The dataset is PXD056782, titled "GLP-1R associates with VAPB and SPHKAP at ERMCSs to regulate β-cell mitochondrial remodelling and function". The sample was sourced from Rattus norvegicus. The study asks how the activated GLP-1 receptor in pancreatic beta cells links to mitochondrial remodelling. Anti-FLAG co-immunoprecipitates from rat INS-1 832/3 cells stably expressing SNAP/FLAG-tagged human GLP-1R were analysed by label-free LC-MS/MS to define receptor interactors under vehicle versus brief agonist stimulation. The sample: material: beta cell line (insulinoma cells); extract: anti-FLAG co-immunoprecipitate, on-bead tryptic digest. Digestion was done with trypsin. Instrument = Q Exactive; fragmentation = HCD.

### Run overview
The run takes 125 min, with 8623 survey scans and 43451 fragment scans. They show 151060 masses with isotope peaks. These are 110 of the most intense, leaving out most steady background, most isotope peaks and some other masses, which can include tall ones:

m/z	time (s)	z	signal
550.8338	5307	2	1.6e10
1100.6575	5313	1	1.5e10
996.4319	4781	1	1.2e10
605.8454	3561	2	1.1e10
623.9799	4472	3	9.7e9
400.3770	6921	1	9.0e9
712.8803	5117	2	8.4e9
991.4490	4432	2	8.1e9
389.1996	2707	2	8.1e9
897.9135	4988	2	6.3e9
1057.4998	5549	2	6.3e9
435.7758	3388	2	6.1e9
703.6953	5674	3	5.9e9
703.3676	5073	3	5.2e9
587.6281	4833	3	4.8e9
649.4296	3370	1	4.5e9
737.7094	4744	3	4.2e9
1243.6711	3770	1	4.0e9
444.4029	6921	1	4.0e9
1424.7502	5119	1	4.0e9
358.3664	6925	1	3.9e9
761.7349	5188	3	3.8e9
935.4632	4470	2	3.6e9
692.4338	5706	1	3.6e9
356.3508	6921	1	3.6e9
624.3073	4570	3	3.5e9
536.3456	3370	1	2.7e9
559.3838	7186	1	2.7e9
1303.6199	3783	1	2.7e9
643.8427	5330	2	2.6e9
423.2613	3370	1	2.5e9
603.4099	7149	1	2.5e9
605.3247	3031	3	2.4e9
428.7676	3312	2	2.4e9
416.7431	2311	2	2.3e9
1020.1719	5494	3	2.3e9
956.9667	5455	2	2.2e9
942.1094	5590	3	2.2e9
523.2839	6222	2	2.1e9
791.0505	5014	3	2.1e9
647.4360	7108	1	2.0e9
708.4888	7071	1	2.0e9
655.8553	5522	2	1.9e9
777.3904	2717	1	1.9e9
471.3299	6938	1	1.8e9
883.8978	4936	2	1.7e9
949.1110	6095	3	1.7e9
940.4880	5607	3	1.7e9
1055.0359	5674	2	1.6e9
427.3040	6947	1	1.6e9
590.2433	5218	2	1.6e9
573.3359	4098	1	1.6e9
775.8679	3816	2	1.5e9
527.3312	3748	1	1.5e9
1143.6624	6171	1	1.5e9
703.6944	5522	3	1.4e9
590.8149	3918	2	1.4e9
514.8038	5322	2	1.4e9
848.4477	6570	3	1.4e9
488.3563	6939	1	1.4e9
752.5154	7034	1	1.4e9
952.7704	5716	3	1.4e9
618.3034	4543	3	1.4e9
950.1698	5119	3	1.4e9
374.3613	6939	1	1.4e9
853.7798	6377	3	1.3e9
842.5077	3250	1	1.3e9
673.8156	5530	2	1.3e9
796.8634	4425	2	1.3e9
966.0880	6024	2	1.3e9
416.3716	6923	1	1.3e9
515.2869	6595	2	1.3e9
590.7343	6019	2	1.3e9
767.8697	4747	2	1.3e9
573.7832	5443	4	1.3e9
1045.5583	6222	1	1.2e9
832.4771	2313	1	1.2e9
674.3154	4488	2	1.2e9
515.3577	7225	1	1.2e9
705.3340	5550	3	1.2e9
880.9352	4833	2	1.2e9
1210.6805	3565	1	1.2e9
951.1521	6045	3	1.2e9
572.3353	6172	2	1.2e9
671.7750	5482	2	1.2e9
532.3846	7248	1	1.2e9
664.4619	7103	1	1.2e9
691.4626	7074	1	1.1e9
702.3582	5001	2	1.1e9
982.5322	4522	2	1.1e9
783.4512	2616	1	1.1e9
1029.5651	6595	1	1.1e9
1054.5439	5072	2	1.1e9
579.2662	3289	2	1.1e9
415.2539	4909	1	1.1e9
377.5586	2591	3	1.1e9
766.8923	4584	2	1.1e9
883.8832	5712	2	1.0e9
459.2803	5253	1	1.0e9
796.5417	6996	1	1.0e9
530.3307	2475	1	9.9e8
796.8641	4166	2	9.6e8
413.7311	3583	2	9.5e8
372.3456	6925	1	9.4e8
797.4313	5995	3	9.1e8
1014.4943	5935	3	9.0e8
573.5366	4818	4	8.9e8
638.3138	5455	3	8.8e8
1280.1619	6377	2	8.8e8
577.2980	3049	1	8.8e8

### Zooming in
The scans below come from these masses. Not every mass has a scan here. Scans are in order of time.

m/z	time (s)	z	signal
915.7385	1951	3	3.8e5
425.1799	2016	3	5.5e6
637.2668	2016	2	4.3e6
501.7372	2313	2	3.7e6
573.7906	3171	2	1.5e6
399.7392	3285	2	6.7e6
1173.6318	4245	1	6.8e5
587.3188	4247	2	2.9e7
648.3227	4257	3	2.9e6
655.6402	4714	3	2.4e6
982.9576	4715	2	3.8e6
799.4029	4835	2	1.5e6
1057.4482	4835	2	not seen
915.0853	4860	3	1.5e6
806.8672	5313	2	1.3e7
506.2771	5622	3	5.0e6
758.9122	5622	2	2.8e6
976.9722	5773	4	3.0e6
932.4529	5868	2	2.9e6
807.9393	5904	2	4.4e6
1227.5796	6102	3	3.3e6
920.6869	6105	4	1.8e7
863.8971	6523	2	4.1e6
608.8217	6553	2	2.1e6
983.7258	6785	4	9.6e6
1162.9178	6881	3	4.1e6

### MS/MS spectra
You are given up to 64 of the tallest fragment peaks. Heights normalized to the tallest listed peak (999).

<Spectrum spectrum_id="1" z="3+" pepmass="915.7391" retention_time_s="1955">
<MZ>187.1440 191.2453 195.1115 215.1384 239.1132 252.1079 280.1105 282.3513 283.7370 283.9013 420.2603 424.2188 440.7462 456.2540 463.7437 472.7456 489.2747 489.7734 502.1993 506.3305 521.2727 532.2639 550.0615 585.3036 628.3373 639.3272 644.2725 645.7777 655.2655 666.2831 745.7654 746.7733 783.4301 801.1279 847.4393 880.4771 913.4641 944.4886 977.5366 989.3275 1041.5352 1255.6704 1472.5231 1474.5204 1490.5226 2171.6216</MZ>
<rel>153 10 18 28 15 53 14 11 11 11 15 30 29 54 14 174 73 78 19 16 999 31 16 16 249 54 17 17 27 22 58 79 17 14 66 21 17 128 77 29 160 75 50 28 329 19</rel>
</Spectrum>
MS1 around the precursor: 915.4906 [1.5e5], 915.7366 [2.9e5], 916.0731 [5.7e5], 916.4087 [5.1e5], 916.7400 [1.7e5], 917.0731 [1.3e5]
Identified fragments: no assignments
Interpretation: no peptide assigned

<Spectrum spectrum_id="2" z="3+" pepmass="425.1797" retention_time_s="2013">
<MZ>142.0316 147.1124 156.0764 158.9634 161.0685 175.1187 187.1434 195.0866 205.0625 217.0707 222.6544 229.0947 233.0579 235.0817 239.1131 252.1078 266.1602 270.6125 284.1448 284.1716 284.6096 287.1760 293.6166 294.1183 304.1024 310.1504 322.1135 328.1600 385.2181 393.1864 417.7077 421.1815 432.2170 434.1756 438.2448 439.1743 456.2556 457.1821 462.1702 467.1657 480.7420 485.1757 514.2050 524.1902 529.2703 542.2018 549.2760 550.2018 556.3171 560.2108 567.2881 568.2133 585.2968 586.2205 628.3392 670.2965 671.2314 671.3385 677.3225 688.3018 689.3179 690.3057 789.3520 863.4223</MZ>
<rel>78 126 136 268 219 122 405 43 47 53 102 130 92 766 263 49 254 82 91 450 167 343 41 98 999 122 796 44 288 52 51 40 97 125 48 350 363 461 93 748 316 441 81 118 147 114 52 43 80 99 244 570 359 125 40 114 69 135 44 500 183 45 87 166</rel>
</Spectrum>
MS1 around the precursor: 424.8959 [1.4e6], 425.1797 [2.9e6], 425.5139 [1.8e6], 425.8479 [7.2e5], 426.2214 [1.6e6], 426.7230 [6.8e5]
Identified fragments: y1+ = 147.1124 | internal TC = 205.0625 | b2-H2O+ = 217.0707 | internal CE = 233.0579 | b2+ = 235.0817 | internal TH = 239.1131 | y2-H2O+ = 266.1602 | y5-H2O++ = 284.1448 | y2+ = 284.1716 | b5-H2O++ = 284.6096 | b5++ = 293.6166 | a3+ = 294.1183 | b3-H2O+ = 304.1024 | internal ATH = 310.1504 | b3+ = 322.1135 | y3+ = 385.2181 | y4-H2O+ = 438.2448 | y4+ = 456.2556 | a4+ = 457.1821 | b4-H2O+ = 467.1657 | b4+ = 485.1757 | y5-H2O+ = 567.2881 | b5-H2O+ = 568.2133 | y5+ = 585.2968 | b5+ = 586.2205 | y6-H2O+ = 670.2965 | y6+ = 688.3018 | y7+ = 789.3520
Interpretation: HN(-nh3)SYTCEATHK, probability 70%

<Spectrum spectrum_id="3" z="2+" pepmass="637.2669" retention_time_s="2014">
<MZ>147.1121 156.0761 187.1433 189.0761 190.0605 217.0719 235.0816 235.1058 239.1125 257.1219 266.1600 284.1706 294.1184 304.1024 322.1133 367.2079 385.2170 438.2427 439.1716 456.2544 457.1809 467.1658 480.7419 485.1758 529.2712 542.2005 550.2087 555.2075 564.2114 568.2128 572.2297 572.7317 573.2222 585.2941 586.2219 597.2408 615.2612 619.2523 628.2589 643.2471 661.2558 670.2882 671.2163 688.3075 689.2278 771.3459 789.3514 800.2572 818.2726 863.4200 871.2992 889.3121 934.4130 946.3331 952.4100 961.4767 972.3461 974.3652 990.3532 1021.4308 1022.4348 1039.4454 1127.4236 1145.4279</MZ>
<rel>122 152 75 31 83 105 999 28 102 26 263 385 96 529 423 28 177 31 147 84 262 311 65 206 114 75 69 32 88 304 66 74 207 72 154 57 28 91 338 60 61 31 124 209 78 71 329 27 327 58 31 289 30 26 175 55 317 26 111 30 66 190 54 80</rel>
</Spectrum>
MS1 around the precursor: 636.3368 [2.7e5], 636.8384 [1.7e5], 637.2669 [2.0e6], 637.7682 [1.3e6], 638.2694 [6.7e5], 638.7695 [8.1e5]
Identified fragments: y1+ = 147.1121 | b2-H2O+ = 217.0719 | b2+ = 235.0816 | internal TH = 239.1125 | y2-H2O+ = 266.1600 | y2+ = 284.1706 | a3+ = 294.1184 | b3-H2O+ = 304.1024 | b3+ = 322.1133 | y3-H2O+ = 367.2079 | y3+ = 385.2170 | y4-H2O+ = 438.2427 | y4+ = 456.2544 | a4+ = 457.1809 | b4-H2O+ = 467.1658 | b4+ = 485.1758 | b10-H2O++ = 555.2075 | b10++ = 564.2114 | b5-H2O+ = 568.2128 | y5+ = 585.2941 | b5+ = 586.2219 | parent-H2O++ = 628.2589 | y6-H2O+ = 670.2882 | b6-H2O+ = 671.2163 | y6+ = 688.3075 | b6+ = 689.2278 | y7-H2O+ = 771.3459 | y7+ = 789.3514 | b7-H2O+ = 800.2572 | b7+ = 818.2726 | b8-H2O+ = 871.2992 | b8+ = 889.3121 | y8-H2O+ = 934.4130 | y8+ = 952.4100 | b9-H2O+ = 972.3461 | b9+ = 990.3532 | y9-H2O+ = 1021.4308 | y9+ = 1039.4454 | b10+ = 1127.4236
Interpretation: HN(-nh3)SYTCEATHK, probability 75%

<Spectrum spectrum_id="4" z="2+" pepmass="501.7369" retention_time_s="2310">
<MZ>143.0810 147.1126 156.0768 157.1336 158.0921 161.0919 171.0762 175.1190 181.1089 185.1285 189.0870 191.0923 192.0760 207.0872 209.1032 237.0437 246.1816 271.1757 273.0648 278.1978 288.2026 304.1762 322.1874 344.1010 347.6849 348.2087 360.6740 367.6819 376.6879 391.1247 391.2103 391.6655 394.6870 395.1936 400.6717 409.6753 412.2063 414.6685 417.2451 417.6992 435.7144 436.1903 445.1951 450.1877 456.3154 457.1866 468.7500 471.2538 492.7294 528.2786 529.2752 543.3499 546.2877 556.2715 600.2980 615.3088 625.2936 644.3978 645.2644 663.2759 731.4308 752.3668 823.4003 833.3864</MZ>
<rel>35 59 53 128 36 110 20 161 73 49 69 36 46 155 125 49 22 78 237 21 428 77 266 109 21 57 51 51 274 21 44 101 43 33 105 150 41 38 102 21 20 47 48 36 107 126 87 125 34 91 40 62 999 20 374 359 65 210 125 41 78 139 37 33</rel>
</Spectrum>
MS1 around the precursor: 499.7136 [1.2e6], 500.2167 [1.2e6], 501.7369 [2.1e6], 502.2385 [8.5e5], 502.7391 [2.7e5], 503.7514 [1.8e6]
Identified fragments: a2+ = 157.1336 | y1-NH3+ = 158.0921 | y1+ = 175.1190 | internal AH-CO = 181.1089 | b2+ = 185.1285 | internal AH = 209.1032 | y2-NH3+ = 271.1757 | internal HC(diox) = 273.0648 | y2+ = 288.2026 | b3-H2O+ = 304.1762 | b3+ = 322.1874 | internal AHC(diox) = 344.1010 | y6-H2O++ = 400.6717 | y6++ = 409.6753 | y3+ = 417.2451 | y7-H2O++ = 436.1903 | y7++ = 445.1951 | b4+ = 457.1866 | parent-H2O++ = 492.7294 | y4-H2O+ = 528.2786 | y4+ = 546.2877 | y5-H2O+ = 663.2759
Interpretation: LAHC(diox)EELR, probability 90%

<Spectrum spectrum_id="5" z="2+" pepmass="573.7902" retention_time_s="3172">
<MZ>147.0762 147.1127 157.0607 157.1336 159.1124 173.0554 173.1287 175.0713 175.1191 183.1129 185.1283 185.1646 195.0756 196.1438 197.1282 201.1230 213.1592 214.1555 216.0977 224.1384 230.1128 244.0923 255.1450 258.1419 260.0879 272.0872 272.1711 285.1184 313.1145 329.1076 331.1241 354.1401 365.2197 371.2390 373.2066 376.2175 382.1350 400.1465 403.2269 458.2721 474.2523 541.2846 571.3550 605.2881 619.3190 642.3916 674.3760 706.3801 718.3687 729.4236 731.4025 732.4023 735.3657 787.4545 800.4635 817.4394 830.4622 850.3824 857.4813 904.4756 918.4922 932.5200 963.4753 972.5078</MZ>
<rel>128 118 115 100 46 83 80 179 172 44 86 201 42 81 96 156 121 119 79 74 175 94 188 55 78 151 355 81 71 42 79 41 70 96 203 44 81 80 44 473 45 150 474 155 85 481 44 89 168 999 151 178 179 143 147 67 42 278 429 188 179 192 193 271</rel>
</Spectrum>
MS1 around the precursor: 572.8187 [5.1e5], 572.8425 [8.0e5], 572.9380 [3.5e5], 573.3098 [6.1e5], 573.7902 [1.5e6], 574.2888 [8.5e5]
Identified fragments: a2+ = 147.0762 | b2-H2O+ = 157.0607 | internal AL-CO = 157.1336 | internal DG = 173.0554 | internal LS-CO = 173.1287 | b2+ = 175.0713 | y1+ = 175.1191 | internal LS-H2O = 183.1129 | internal AL = 185.1283 | internal VP = 197.1282 | internal LS = 201.1230 | internal GAS = 216.0977 | internal ASA = 230.1128 | internal DGA = 244.0923 | y2-NH3+ = 255.1450 | internal SDG = 260.0879 | b3-H2O+ = 272.0872 | y2+ = 272.1711 | b4-H2O+ = 329.1076 | internal SDGA = 331.1241 | y7++ = 365.2197 | y3+ = 371.2390 | b5-H2O+ = 400.1465 | y4+ = 458.2721 | y5+ = 571.3550 | y6+ = 642.3916 | y7+ = 729.4236 | y8+ = 800.4635 | y9+ = 857.4813 | y10+ = 972.5078
Interpretation: SSDGASALSVPR, probability 99%

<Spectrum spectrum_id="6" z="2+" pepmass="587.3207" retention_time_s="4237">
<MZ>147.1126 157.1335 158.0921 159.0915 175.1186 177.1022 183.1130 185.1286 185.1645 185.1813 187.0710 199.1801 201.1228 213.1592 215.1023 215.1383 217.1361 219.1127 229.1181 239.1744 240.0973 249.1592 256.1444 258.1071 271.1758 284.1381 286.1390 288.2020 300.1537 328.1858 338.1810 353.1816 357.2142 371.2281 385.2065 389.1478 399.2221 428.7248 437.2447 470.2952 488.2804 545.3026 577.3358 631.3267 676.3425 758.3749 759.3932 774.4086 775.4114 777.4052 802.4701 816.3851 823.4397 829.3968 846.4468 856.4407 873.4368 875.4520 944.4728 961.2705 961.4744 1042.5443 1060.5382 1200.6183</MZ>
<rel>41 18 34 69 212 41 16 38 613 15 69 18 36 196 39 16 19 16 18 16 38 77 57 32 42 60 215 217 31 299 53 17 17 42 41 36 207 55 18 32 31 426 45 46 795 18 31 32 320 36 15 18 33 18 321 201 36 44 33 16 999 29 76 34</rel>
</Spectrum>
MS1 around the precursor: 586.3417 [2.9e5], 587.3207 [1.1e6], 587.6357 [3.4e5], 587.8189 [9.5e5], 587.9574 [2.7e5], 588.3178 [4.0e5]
Identified fragments: y1-NH3+ = 158.0921 | y1+ = 175.1186 | a2+ = 185.1645 | internal DA = 187.0710 | b2+ = 213.1592 | internal VD = 215.1023 | internal GAE-H2O = 240.0973 | internal GAE = 258.1071 | y2-NH3+ = 271.1758 | internal VDA = 286.1390 | y2+ = 288.2020 | b3+ = 328.1858 | a4+ = 371.2281 | internal VDAV = 385.2065 | internal MGAE = 389.1478 | b4+ = 399.2221 | y4+ = 488.2804 | y5+ = 545.3026 | y6+ = 676.3425 | y7+ = 775.4114 | y8+ = 846.4468 | y9+ = 961.4744 | y10+ = 1060.5382
Interpretation: LVDAVMGAEIR, probability 99%

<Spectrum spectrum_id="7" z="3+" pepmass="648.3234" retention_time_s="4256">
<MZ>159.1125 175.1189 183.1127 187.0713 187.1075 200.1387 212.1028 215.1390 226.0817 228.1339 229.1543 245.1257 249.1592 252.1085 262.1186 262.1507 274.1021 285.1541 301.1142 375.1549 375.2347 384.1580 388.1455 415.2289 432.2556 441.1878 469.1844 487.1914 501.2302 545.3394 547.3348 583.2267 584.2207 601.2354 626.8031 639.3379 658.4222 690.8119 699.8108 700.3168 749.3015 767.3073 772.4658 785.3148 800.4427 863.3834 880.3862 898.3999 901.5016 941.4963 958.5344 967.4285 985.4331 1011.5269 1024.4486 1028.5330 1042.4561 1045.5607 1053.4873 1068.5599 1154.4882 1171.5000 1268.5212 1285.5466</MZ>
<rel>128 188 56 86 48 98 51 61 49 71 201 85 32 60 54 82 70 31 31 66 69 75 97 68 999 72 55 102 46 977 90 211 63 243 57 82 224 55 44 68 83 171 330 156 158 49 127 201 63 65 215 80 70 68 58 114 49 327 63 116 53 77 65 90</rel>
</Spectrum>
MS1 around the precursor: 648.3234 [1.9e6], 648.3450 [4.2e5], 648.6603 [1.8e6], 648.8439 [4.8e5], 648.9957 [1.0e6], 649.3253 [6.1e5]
Identified fragments: y1+ = 175.1189 | b2+ = 187.0713 | internal NL-CO = 200.1387 | internal NP = 212.1028 | internal NL = 228.1339 | y2-NH3+ = 245.1257 | internal HN = 252.1085 | y2+ = 262.1507 | internal SGE = 274.1021 | internal GEN = 301.1142 | y3+ = 375.2347 | b7-H2O++ = 384.1580 | internal SGEN = 388.1455 | y4-NH3+ = 415.2289 | y4+ = 432.2556 | b8-NH3++ = 441.1878 | b4-H2O+ = 469.1844 | b4+ = 487.1914 | y5+ = 545.3394 | b5-H2O+ = 583.2267 | b5+ = 601.2354 | y6+ = 658.4222 | b13-H2O++ = 690.8119 | b13++ = 699.8108 | b13++ M+1 = 700.3168 | b7-H2O+ = 767.3073 | y7+ = 772.4658 | b7+ = 785.3148 | b8-H2O+ = 880.3862 | b8+ = 898.3999 | y8+ = 901.5016 | y9-NH3+ = 941.4963 | y9+ = 958.5344 | b9-H2O+ = 967.4285 | b9+ = 985.4331 | b10-H2O+ = 1024.4486 | y10-NH3+ = 1028.5330 | b10+ = 1042.4561 | y10+ = 1045.5607 | b11+ = 1171.5000 | b12-NH3+ = 1268.5212 | b12+ = 1285.5466
Interpretation: EGYHNPSISGENLIGLSR, probability 99%

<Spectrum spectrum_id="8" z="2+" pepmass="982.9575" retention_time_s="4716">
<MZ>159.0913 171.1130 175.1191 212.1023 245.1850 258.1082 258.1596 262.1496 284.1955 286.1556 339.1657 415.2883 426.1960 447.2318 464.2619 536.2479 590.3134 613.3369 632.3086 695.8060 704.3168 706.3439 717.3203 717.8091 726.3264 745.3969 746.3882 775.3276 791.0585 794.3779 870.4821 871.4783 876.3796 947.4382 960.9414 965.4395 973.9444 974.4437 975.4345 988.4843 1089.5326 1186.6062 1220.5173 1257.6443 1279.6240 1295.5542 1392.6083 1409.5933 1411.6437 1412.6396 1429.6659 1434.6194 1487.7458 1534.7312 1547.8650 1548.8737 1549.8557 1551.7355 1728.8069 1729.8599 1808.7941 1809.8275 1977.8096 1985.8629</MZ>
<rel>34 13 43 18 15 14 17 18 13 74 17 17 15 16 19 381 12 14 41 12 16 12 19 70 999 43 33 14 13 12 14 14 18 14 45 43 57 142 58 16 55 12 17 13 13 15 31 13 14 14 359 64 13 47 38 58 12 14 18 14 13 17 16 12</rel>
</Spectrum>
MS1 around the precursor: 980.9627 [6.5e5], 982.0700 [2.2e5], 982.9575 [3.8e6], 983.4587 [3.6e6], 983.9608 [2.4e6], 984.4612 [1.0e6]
Identified fragments: imm(W) = 159.0913 | y1+ = 175.1191 | internal PN = 212.1023 | a2+ = 258.1596 | y2+ = 262.1496 | b2+ = 286.1556 | y4+ = 447.2318 | b4+ = 536.2479 | y6+ = 632.3086 | y7+ = 745.3969 | y14-NH3++ = 775.3276 | b7+ = 876.3796 | parent-H2O++ = 973.9444 | parent-NH3++ = 974.4437 | y9+ = 988.4843 | y10+ = 1089.5326 | b10+ = 1220.5173 | y13-H2O+ = 1411.6437 | y13-NH3+ = 1412.6396 | y13+ = 1429.6659
Interpretation: VWLDPNETNEIANANSR with a sodium ion in place of a proton (+21.982 Da); the site is not settled, probability 90%

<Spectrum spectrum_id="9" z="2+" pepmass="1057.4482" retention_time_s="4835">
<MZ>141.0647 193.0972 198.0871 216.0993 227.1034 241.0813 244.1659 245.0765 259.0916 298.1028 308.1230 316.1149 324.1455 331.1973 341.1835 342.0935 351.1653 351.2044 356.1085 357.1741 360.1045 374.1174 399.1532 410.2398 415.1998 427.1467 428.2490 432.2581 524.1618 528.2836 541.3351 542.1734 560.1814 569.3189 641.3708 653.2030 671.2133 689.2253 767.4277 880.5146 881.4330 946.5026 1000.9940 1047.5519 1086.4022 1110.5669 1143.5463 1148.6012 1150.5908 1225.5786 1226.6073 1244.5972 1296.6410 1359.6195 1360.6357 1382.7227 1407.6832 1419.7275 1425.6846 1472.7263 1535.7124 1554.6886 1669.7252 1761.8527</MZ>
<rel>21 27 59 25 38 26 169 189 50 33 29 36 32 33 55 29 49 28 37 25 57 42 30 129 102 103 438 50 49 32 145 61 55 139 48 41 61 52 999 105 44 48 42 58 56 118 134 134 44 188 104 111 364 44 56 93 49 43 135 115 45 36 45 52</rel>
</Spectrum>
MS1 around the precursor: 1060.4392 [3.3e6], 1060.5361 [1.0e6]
Identified fragments: internal PE = 227.1034 | internal EE-H2O = 241.0813 | y2+ = 244.1659 | internal DE = 245.0765 | internal EE = 259.0916 | b3-H2O+ = 298.1028 | b3+ = 316.1149 | y3+ = 331.1973 | internal DED-H2O = 342.0935 | internal EDE-H2O = 356.1085 | internal DED = 360.1045 | internal EDE = 374.1174 | y4-H2O+ = 410.2398 | b4-H2O+ = 427.1467 | y4+ = 428.2490 | y5+ = 541.3351 | b5-H2O+ = 542.1734 | b5+ = 560.1814 | b6-H2O+ = 671.2133 | b6+ = 689.2253 | y7+ = 767.4277 | y8+ = 880.5146 | y10+ = 1110.5669 | y11+ = 1225.5786 | y12+ = 1296.6410 | y13-H2O+ = 1407.6832 | y13+ = 1425.6846 | y15+ = 1669.7252
Interpretation: EADEDEEADDDIPELPSPK, probability 98%

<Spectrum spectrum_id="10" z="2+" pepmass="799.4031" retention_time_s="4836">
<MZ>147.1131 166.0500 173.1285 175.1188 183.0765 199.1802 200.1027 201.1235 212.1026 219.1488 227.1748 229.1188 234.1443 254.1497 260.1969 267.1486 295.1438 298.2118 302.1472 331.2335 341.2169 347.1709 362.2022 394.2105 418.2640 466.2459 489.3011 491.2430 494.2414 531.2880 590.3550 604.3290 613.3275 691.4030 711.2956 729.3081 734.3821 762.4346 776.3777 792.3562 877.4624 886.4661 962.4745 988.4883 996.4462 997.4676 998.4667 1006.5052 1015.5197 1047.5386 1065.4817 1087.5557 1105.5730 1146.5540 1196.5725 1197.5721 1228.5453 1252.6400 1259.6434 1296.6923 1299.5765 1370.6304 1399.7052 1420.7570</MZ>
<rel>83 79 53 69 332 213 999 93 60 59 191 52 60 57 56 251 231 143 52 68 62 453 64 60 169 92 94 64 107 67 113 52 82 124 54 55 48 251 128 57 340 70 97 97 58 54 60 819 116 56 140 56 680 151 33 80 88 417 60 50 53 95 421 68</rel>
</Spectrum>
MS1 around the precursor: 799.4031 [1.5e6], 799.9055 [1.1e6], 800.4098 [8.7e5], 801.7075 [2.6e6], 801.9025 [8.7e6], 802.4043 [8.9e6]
Identified fragments: y1+ = 147.1131 | a2+ = 199.1802 | b2+ = 227.1748 | y2+ = 234.1443 | b3+ = 298.2118 | y4+ = 362.2022 | y5+ = 491.2430 | y6+ = 604.3290 | y8+ = 776.3777 | y10+ = 962.4745 | y11+ = 1065.4817 | y12+ = 1228.5453 | y13+ = 1299.5765 | y14+ = 1370.6304
Interpretation: LIAAYCSVGDIEGASK with an M+1 precursor, probability 99%

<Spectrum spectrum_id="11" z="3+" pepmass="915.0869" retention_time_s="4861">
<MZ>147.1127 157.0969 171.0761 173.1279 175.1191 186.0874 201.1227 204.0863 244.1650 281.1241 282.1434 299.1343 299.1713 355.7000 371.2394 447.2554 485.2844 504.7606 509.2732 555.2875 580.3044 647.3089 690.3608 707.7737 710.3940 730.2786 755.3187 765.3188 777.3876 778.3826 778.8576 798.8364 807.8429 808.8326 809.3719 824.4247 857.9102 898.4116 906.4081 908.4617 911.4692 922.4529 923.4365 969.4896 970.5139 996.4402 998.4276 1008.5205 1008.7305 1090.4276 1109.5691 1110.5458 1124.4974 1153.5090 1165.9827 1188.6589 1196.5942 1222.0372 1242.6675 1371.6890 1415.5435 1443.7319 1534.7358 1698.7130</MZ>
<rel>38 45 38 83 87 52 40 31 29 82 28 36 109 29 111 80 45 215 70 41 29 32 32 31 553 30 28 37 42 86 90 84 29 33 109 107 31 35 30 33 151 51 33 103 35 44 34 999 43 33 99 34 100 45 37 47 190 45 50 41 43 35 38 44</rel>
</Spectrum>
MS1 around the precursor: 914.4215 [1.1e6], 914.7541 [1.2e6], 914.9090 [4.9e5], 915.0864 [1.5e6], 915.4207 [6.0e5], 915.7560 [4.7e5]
Identified fragments: internal SL-CO = 173.1279 | y1+ = 175.1191 | b2+ = 186.0874 | internal SL = 201.1227 | internal PSN-H2O = 281.1241 | b3-NH3+ = 282.1434 | internal PSN = 299.1343 | b3+ = 299.1713 | y6++ = 355.7000 | y3+ = 371.2394 | y4+ = 485.2844 | y9++ = 504.7606 | b5-H2O+ = 509.2732 | y10++ = 555.2875 | b6-H2O+ = 580.3044 | y6+ = 710.3940 | y8+ = 911.4692 | b9-NH3+ = 996.4402 | y9+ = 1008.5205 | y10+ = 1109.5691 | b11-NH3+ = 1124.4974 | y11+ = 1196.5942
Interpretation: QGLLDAYHDGACCSLSTPSNPQNPVR, probability 90%

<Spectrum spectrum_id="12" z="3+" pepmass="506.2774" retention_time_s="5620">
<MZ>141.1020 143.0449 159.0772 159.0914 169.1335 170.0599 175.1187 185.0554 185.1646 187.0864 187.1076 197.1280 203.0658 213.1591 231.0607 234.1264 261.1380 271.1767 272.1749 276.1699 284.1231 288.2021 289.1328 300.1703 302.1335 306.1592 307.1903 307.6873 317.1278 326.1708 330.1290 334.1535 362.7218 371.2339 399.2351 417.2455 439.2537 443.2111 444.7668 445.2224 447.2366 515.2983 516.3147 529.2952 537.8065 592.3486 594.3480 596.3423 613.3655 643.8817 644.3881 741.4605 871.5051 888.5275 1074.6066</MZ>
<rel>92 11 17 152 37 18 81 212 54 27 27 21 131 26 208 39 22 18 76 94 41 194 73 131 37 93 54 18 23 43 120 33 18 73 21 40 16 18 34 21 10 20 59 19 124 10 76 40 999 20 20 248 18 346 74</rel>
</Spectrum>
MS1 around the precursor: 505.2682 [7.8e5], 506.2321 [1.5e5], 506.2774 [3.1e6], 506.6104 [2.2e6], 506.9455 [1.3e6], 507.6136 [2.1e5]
Identified fragments: imm(W) = 159.0914 | internal PV-CO = 169.1335 | y1+ = 175.1187 | internal VL-CO = 185.1646 | internal PV = 197.1280 | a2+ = 203.0658 | internal VL = 213.1591 | b2+ = 231.0607 | y2-NH3+ = 271.1767 | internal LW-CO = 272.1749 | internal FK = 276.1699 | y2+ = 288.2021 | internal LW = 300.1703 | a3+ = 302.1335 | internal WF-CO = 306.1592 | internal PVE = 326.1708 | b3+ = 330.1290 | internal WF = 334.1535 | y6-NH3++ = 362.7218 | y6++ = 371.2339 | y3-H2O+ = 399.2351 | y3+ = 417.2455 | internal PVEL = 439.2537 | b4+ = 443.2111 | y7++ = 444.7668 | internal LWF = 447.2366 | y4+ = 516.3147 | y8-NH3++ = 529.2952 | y8++ = 537.8065 | y9++ = 594.3480 | y5-NH3+ = 596.3423 | y5+ = 613.3655 | y10++ = 643.8817 | y10++ M+1 = 644.3881 | y6+ = 741.4605 | y7-NH3+ = 871.5051 | y7+ = 888.5275 | y8+ = 1074.6066
Interpretation: DDVLWFKPVELR, probability 99%

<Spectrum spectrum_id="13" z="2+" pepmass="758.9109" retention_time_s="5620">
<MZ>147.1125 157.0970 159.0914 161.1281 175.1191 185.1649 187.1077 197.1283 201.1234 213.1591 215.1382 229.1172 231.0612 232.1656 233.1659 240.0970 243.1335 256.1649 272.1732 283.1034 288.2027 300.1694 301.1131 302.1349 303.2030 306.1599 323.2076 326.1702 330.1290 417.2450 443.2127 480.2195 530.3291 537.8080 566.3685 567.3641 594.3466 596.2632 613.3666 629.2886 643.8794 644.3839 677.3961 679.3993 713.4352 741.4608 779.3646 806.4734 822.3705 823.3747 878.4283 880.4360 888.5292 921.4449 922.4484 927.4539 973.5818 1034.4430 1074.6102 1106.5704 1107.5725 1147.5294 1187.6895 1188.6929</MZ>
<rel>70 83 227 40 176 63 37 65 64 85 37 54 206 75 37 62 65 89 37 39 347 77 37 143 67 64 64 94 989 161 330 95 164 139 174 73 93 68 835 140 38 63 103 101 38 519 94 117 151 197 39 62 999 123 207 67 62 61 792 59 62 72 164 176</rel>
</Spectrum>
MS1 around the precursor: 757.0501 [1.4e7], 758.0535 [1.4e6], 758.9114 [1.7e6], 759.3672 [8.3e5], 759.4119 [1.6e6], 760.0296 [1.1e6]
The same neutral mass as scan 12, in a different charge state and at about the same time. Shared peaks include that scan's y3+, y5+, y6+, y7+, y8+, y8++, y9++ and y10++.
Identified fragments: imm(W) = 159.0914 | y1+ = 175.1191 | internal VL-CO = 185.1649 | internal PV = 197.1283 | internal VE-CO = 201.1234 | internal VL = 213.1591 | internal EL-CO = 215.1382 | internal VE = 229.1172 | b2+ = 231.0612 | internal EL = 243.1335 | internal LW-CO = 272.1732 | y2+ = 288.2027 | internal LW = 300.1694 | a3+ = 302.1349 | internal PVE = 326.1702 | b3+ = 330.1290 | y3+ = 417.2450 | b4+ = 443.2127 | y8++ = 537.8080 | y9++ = 594.3466 | y5+ = 613.3666 | b5+ = 629.2886 | y10++ = 643.8794 | y6+ = 741.4608 | y7+ = 888.5292 | y8+ = 1074.6102 | y9+ = 1187.6895 | y9+ M+1 = 1188.6929
Interpretation: DDVLWFKPVELR, probability 99%

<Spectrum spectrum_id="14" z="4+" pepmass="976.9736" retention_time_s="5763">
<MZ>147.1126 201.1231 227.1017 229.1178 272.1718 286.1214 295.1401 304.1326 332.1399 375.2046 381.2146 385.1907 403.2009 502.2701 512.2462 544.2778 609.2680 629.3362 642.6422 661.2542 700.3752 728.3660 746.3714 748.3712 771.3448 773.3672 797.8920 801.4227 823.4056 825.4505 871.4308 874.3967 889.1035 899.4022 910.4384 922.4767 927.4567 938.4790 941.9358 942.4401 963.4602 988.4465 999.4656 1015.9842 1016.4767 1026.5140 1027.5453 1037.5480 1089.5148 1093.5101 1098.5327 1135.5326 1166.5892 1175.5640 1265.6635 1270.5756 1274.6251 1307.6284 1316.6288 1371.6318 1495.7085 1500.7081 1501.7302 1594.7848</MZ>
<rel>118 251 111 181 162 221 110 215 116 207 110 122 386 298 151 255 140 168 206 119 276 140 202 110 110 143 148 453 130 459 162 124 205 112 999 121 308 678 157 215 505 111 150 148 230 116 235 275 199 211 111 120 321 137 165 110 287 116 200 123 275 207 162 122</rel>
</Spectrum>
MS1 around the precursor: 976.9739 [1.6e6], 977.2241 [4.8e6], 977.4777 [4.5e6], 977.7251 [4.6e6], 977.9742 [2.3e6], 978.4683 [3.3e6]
Identified fragments: b2+ = 201.1231 | internal PE = 227.1017 | internal DI = 229.1178 | y2+ = 272.1718 | b3-H2O+ = 286.1214 | b3+ = 304.1326 | a4+ = 375.2046 | b4-H2O+ = 385.1907 | b4+ = 403.2009 | b5+ = 502.2701 | y5+ = 629.3362 | y6+ = 700.3752 | y14++ = 797.8920 | y7+ = 801.4227 | y15++ = 871.4308 | y8+ = 938.4790 | y16-H2O++ = 963.4602 | y17++ = 1015.9842 | b10-NH3+ = 1027.5453 | y9+ = 1037.5480 | y18++ = 1089.5148 | b30+++ = 1135.5326 | y10+ = 1166.5892 | y11+ = 1265.6635 | b12+ = 1274.6251 | y22-NH3++ = 1307.6284 | y13+ = 1495.7085 | b14+ = 1500.7081 | y14+ = 1594.7848
Interpretation: VTCVVVDISKDDPEVQFSW(ox)FVDDVEVHTAQTQPR, probability 75%

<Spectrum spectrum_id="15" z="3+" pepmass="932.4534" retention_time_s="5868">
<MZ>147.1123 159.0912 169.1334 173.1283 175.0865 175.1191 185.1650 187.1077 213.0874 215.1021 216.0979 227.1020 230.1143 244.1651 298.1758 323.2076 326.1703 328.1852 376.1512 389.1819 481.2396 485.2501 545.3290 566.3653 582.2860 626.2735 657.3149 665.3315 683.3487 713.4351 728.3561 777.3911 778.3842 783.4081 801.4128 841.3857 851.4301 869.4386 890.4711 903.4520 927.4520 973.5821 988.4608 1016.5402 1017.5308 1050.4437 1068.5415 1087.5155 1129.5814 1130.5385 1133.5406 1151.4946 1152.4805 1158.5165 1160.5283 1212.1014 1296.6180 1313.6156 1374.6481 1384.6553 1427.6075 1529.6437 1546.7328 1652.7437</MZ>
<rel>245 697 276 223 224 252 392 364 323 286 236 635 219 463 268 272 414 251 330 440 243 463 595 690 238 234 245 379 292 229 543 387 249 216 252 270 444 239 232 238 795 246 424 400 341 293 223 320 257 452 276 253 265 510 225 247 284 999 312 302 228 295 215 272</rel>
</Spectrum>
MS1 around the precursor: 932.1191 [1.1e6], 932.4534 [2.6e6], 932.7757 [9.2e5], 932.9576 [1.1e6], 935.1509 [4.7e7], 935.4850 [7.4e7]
Identified fragments: y1+ = 147.1123 | y4+ = 481.2396 | y5+ = 582.2860 | y11++ = 657.3149 | y7+ = 841.3857 | b9-H2O+ = 903.4520 | y8+ = 988.4608 | y9+ = 1087.5155 | b11+ = 1133.5406 | b12+ = 1296.6180 | y11+ = 1313.6156 | y12+ = 1384.6553
Interpretation: QLAYSTVGTPDYIAPEVFMQTGYNK with an M+2 precursor, probability 90%

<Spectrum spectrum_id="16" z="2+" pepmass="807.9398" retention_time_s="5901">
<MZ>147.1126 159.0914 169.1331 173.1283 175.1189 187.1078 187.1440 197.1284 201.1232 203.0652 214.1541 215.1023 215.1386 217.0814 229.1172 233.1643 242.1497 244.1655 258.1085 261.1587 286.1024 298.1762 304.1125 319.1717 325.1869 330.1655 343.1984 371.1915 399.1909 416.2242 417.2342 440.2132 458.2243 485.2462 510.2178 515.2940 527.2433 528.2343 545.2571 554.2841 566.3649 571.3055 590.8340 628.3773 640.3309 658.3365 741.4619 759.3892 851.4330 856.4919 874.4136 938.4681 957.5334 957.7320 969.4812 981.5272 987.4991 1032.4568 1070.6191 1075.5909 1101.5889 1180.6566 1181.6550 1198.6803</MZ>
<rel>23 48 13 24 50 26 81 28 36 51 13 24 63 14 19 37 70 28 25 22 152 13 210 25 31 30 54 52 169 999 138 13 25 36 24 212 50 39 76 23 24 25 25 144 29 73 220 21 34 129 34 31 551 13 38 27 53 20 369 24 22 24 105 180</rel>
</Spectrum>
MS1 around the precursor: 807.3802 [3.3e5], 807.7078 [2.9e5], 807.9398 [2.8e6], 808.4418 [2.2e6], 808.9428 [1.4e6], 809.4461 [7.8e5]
Identified fragments: internal VP-CO = 169.1331 | y1+ = 175.1189 | internal TL-CO = 187.1440 | internal VP = 197.1284 | internal DL-CO = 201.1232 | b2+ = 203.0652 | internal LQ-CO = 214.1541 | internal TL = 215.1386 | internal DT = 217.0814 | internal DL = 229.1172 | internal LQ = 242.1497 | b3-H2O+ = 286.1024 | b3+ = 304.1125 | y3+ = 319.1717 | internal TLQ-H2O = 325.1869 | internal DTL = 330.1655 | internal TLQ = 343.1984 | b4-H2O+ = 399.1909 | y4+ = 416.2242 | internal DTLQ = 458.2243 | y5+ = 515.2940 | b5-H2O+ = 527.2433 | b5-NH3+ = 528.2343 | b5+ = 545.2571 | y11-H2O++ = 590.8340 | y6+ = 628.3773 | b6-H2O+ = 640.3309 | b6+ = 658.3365 | y7+ = 741.4619 | b7+ = 759.3892 | y8+ = 856.4919 | b8+ = 874.4136 | y9+ = 957.5334 | b9-H2O+ = 969.4812 | b9+ = 987.4991 | y10+ = 1070.6191 | y11-H2O+ = 1180.6566 | y11+ = 1198.6803
Interpretation: SDTLQITDLLVPGSR, probability 99%

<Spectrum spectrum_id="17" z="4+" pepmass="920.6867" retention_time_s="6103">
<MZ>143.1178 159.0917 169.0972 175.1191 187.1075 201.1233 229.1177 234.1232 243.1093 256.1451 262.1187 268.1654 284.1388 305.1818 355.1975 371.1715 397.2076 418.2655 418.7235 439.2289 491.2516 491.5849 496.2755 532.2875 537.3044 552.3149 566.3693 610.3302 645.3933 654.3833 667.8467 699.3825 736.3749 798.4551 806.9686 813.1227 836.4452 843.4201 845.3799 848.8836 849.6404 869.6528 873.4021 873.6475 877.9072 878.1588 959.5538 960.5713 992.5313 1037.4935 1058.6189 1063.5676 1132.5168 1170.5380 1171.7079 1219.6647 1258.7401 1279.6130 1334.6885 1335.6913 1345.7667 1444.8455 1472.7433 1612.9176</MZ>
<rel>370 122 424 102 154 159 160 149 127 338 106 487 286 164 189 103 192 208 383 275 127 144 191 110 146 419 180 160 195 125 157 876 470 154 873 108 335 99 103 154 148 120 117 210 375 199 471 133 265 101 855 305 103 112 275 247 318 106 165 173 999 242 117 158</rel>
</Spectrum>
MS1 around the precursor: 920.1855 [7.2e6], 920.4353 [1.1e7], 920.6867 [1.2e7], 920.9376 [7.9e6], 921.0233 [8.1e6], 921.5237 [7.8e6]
Identified fragments: a2+ = 143.1178 | imm(W) = 159.0917 | y1+ = 175.1191 | b3+ = 268.1654 | y9+++ = 355.1975 | internal PWS = 371.1715 | y6++ = 418.7235 | y3+ = 439.2289 | y13+++ = 491.2516 | y13+++ M+1 = 491.5849 | y9++ = 532.2875 | y4+ = 552.3149 | y11++ = 610.3302 | y12++ = 667.8467 | y5+ = 699.3825 | y13++ = 736.3749 | y6+ = 836.4452 | y31++++ = 878.1588 | y8+ = 992.5313 | y9+ = 1063.5676 | y31+++ = 1170.5380 | y11+ = 1219.6647 | y12+ = 1334.6885 | y12+ M+1 = 1335.6913
Interpretation: GLPWSCSIEDVQNFLSDCTIHDGVAGVHFIYTR, probability 90%

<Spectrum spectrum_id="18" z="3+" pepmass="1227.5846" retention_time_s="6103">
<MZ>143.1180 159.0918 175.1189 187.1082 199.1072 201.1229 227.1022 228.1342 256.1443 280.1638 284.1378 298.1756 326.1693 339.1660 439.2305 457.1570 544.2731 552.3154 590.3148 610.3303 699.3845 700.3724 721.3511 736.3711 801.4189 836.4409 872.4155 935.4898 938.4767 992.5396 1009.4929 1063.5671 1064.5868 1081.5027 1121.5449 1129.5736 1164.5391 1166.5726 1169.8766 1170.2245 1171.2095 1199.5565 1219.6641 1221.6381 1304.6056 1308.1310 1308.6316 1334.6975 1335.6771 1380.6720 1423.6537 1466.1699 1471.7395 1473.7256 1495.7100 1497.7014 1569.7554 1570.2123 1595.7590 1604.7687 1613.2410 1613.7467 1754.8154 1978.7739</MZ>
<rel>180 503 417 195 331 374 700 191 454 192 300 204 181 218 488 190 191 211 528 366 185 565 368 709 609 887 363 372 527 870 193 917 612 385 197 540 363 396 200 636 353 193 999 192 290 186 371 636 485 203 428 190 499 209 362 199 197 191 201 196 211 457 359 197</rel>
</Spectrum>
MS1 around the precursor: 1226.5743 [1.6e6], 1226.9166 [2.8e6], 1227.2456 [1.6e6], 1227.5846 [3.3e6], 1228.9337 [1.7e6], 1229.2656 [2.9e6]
Identified fragments: a2+ = 143.1180 | imm(W) = 159.0918 | y1+ = 175.1189 | internal GVA = 228.1342 | y3+ = 439.2305 | y4+ = 552.3154 | y11++ = 610.3303 | y5+ = 699.3845 | y13++ = 736.3711 | y6+ = 836.4409 | y8+ = 992.5396 | y9+ = 1063.5671 | b21-H2O++ = 1164.5391 | y11+ = 1219.6641 | y12+ = 1334.6975 | y13+ = 1471.7395 | y28++ = 1570.2123 | y29-H2O++ = 1604.7687 | y29++ = 1613.7467
Interpretation: GLPWSCSIEDVQNFLSDCTIHDGVAGVHFIYTR with an M+1 precursor, probability 90%

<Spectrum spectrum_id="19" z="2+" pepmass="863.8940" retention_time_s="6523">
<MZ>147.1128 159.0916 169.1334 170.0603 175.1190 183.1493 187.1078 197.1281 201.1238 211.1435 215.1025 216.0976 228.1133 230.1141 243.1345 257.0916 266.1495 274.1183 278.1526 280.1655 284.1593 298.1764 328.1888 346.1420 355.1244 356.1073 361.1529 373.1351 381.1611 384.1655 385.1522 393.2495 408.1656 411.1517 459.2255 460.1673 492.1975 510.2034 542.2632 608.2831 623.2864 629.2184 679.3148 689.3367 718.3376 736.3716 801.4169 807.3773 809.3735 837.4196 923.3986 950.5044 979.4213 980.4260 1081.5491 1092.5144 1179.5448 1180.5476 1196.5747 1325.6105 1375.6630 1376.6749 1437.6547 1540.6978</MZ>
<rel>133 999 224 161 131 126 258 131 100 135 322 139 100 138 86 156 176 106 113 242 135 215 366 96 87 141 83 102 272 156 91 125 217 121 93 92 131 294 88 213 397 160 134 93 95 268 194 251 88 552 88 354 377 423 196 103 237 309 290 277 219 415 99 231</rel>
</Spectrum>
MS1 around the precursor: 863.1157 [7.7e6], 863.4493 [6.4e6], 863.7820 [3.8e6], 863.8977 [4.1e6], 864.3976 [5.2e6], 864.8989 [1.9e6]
Identified fragments: y1+ = 147.1128 | imm(W) = 159.0916 | internal SQ = 216.0976 | internal LE = 243.1345 | b2+ = 274.1183 | y2+ = 278.1526 | internal LEC = 346.1420 | internal QED-H2O = 355.1244 | internal QED = 373.1351 | y3+ = 381.1611 | b3-H2O+ = 384.1655 | b3-NH3+ = 385.1522 | internal LLEC = 459.2255 | internal SQED = 460.1673 | y4-H2O+ = 492.1975 | y4+ = 510.2034 | y5+ = 623.2864 | b5-NH3+ = 629.2184 | y12-H2O++ = 718.3376 | y6+ = 736.3716 | y7+ = 837.4196 | y8+ = 950.5044 | y9+ = 1081.5491 | y10-NH3+ = 1179.5448 | y10-NH3+ M+1 = 1180.5476 | y10+ = 1196.5747 | y11+ = 1325.6105 | y13+ = 1540.6978
Interpretation: WSQEDMLTLLECMK, probability 99%

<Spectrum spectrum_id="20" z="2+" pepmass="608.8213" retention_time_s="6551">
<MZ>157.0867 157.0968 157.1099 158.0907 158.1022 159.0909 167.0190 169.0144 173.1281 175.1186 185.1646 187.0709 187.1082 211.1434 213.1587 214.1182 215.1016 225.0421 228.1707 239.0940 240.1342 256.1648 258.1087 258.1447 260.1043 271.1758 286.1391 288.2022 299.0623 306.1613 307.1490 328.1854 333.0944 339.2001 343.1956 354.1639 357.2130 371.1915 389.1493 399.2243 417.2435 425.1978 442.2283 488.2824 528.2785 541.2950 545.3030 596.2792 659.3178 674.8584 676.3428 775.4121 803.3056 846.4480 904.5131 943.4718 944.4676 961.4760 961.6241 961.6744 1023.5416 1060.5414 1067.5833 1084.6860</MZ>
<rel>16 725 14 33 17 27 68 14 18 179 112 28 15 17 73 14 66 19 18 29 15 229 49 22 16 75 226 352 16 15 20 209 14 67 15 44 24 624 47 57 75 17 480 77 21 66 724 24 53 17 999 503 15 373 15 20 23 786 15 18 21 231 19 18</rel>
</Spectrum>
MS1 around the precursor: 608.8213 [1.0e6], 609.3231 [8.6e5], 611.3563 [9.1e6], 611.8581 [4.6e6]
Compared with scan 6, the neutral mass is about 43.00 Da heavier. Shared peaks include that scan's y2+, y4+, y5+, y6+, y7+, y8+, y9+ and y10+. Moved by the same mass: scan 6's b2+ to 256.1648, b3+ to 371.1915, b4+ to 442.2283.
Identified fragments: b1+ = 157.0968 | y1-NH3+ = 158.0907 | b1+ M+1 = 158.1022 | y1+ = 175.1186 | internal DA = 187.0709 | internal VD-CO = 187.1082 | internal VD = 215.1016 | a2+ = 228.1707 | b2+ = 256.1648 | internal GAE = 258.1087 | internal MGA = 260.1043 | y2-NH3+ = 271.1758 | internal VDA = 286.1391 | y2+ = 288.2022 | a3+ = 343.1956 | b3+ = 371.1915 | internal MGAE = 389.1493 | y3+ = 417.2435 | b4+ = 442.2283 | y4+ = 488.2824 | y5-NH3+ = 528.2785 | b5+ = 541.2950 | y5+ = 545.3030 | y6-NH3+ = 659.3178 | y6+ = 676.3428 | y7+ = 775.4121 | y8+ = 846.4480 | y9-H2O+ = 943.4718 | y9-H2O+ M+1 = 944.4676 | y9+ = 961.4760 | y10+ = 1060.5414
Interpretation: (carb)-LVDAVMGAEIR, probability 90%

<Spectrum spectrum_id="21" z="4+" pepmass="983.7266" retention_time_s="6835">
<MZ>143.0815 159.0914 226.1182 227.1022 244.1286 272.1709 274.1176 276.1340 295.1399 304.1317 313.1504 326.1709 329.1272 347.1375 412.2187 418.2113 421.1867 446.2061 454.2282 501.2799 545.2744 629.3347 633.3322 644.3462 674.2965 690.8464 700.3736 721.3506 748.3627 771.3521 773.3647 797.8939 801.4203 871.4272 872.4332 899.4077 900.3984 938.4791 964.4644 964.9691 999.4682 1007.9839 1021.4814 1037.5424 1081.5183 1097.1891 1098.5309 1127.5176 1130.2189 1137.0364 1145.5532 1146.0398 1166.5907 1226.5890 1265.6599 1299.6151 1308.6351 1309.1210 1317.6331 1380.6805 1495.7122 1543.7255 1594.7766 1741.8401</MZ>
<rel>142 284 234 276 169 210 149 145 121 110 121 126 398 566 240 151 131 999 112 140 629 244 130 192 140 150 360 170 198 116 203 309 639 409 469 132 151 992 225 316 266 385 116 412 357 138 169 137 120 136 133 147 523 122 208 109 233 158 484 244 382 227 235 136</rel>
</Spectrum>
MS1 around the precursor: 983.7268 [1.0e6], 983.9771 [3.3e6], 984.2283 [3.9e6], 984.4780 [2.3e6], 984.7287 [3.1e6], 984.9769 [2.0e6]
Identified fragments: b1+ = 143.0815 | imm(W) = 159.0914 | b2-H2O+ = 226.1182 | internal PE = 227.1022 | b2+ = 244.1286 | y2+ = 272.1709 | internal SW = 274.1176 | internal QF = 276.1340 | internal TCV = 304.1317 | internal PEV = 326.1709 | b3-H2O+ = 329.1272 | b3+ = 347.1375 | a4+ = 418.2113 | internal FSW = 421.1867 | b4+ = 446.2061 | internal PEVQ = 454.2282 | y4+ = 501.2799 | b5+ = 545.2744 | y5+ = 629.3347 | y11++ = 633.3322 | b6+ = 644.3462 | y12++ = 690.8464 | y6+ = 700.3736 | y18+++ = 721.3506 | y13++ = 748.3627 | y14++ = 797.8939 | y7+ = 801.4203 | y15++ = 871.4272 | y8+ = 938.4791 | y16++ = 964.4644 | y16++ M+1 = 964.9691 | y17-NH3++ = 999.4682 | y17++ = 1007.9839 | y9+ = 1037.5424 | y18++ = 1081.5183 | y19-NH3++ = 1137.0364 | y19++ = 1145.5532 | y10+ = 1166.5907 | y11+ = 1265.6599 | b12-H2O+ = 1299.6151 | b12+ = 1317.6331 | y12+ = 1380.6805 | y13+ = 1495.7122 | b14+ = 1543.7255 | y14+ = 1594.7766 | y15+ = 1741.8401
Interpretation: (carb)-VTCVVVDISKDDPEVQFSWFVDDVEVHTAQTQPR, probability 85%

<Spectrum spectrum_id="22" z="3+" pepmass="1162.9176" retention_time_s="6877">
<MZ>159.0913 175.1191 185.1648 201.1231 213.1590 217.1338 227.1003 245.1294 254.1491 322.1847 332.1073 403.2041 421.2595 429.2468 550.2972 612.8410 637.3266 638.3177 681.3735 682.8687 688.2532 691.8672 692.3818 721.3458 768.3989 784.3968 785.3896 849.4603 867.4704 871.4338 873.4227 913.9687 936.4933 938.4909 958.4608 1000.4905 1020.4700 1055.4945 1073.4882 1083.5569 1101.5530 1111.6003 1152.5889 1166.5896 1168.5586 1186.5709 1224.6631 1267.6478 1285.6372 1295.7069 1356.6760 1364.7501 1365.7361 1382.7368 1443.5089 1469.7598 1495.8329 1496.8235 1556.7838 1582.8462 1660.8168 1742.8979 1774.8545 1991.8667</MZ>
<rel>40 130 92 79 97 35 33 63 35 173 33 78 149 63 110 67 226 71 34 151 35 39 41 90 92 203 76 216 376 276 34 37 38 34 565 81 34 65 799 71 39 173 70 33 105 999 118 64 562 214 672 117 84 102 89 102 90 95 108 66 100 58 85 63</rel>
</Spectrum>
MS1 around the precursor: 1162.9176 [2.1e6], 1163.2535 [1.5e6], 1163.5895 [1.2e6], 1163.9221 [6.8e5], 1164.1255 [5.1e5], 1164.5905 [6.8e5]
Identified fragments: y1+ = 175.1191 | a2+ = 185.1648 | internal SL = 201.1231 | b2+ = 213.1590 | internal PF-CO = 217.1338 | internal PF = 245.1294 | y2+ = 322.1847 | internal SED = 332.1073 | y3+ = 421.2595 | b4-H2O+ = 429.2468 | y4+ = 550.2972 | b11++ = 612.8410 | y5+ = 637.3266 | b6+ = 681.3735 | b13-H2O++ = 682.8687 | b13++ = 691.8672 | b7+ = 768.3989 | y6+ = 784.3968 | b8-H2O+ = 849.4603 | b8+ = 867.4704 | y7+ = 871.4338 | b17++ = 913.9687 | y8+ = 958.4608 | y9-H2O+ = 1055.4945 | y9+ = 1073.4882 | b10+ = 1111.6003 | y10-H2O+ = 1168.5586 | y10+ = 1186.5709 | b11+ = 1224.6631 | y11-H2O+ = 1267.6478 | y11+ = 1285.6372 | b12+ = 1295.7069 | y12+ = 1356.6760 | b13-H2O+ = 1364.7501 | b13+ = 1382.7368 | y13+ = 1469.7598 | b14+ = 1495.8329 | b14+ M+1 = 1496.8235 | y14+ = 1556.7838 | b15+ = 1582.8462 | y16+ = 1774.8545
Interpretation: LVFSPHSVPFLASLSEDCSLAVLDSSFSEVFR with an M+1 precursor, probability 99%

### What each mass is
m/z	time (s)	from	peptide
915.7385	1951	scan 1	unknown
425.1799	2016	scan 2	HN(-nh3)SYTCEATHK (uncertain)
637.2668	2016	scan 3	HN(-nh3)SYTCEATHK (uncertain)
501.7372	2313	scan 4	LAHC(diox)EELR
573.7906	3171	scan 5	SSDGASALSVPR
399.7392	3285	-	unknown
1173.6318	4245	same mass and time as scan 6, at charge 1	LVDAVMGAEIR
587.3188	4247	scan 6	LVDAVMGAEIR
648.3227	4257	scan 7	EGYHNPSISGENLIGLSR
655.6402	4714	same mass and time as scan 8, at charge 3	VWLDPNETNEIANANSR, carrying a sodium ion in place of a proton (+21.982 Da) at an undetermined site
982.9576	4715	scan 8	VWLDPNETNEIANANSR, carrying a sodium ion in place of a proton (+21.982 Da) at an undetermined site
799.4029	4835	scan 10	LIAAYCSVGDIEGASK with an M+1 precursor
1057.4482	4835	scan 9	EADEDEEADDDIPELPSPK
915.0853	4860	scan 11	QGLLDAYHDGACCSLSTPSNPQNPVR
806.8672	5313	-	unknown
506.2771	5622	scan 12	DDVLWFKPVELR
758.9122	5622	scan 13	DDVLWFKPVELR
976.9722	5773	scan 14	VTCVVVDISKDDPEVQFSW(ox)FVDDVEVHTAQTQPR (uncertain)
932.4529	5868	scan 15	QLAYSTVGTPDYIAPEVFMQTGYNK with an M+2 precursor
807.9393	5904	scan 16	SDTLQITDLLVPGSR
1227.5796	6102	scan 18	GLPWSCSIEDVQNFLSDCTIHDGVAGVHFIYTR with an M+1 precursor
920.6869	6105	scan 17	GLPWSCSIEDVQNFLSDCTIHDGVAGVHFIYTR
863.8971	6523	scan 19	WSQEDMLTLLECMK
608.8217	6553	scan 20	(carb)-LVDAVMGAEIR
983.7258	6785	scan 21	(carb)-VTCVVVDISKDDPEVQFSWFVDDVEVHTAQTQPR
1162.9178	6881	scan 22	LVFSPHSVPFLASLSEDCSLAVLDSSFSEVFR with an M+1 precursor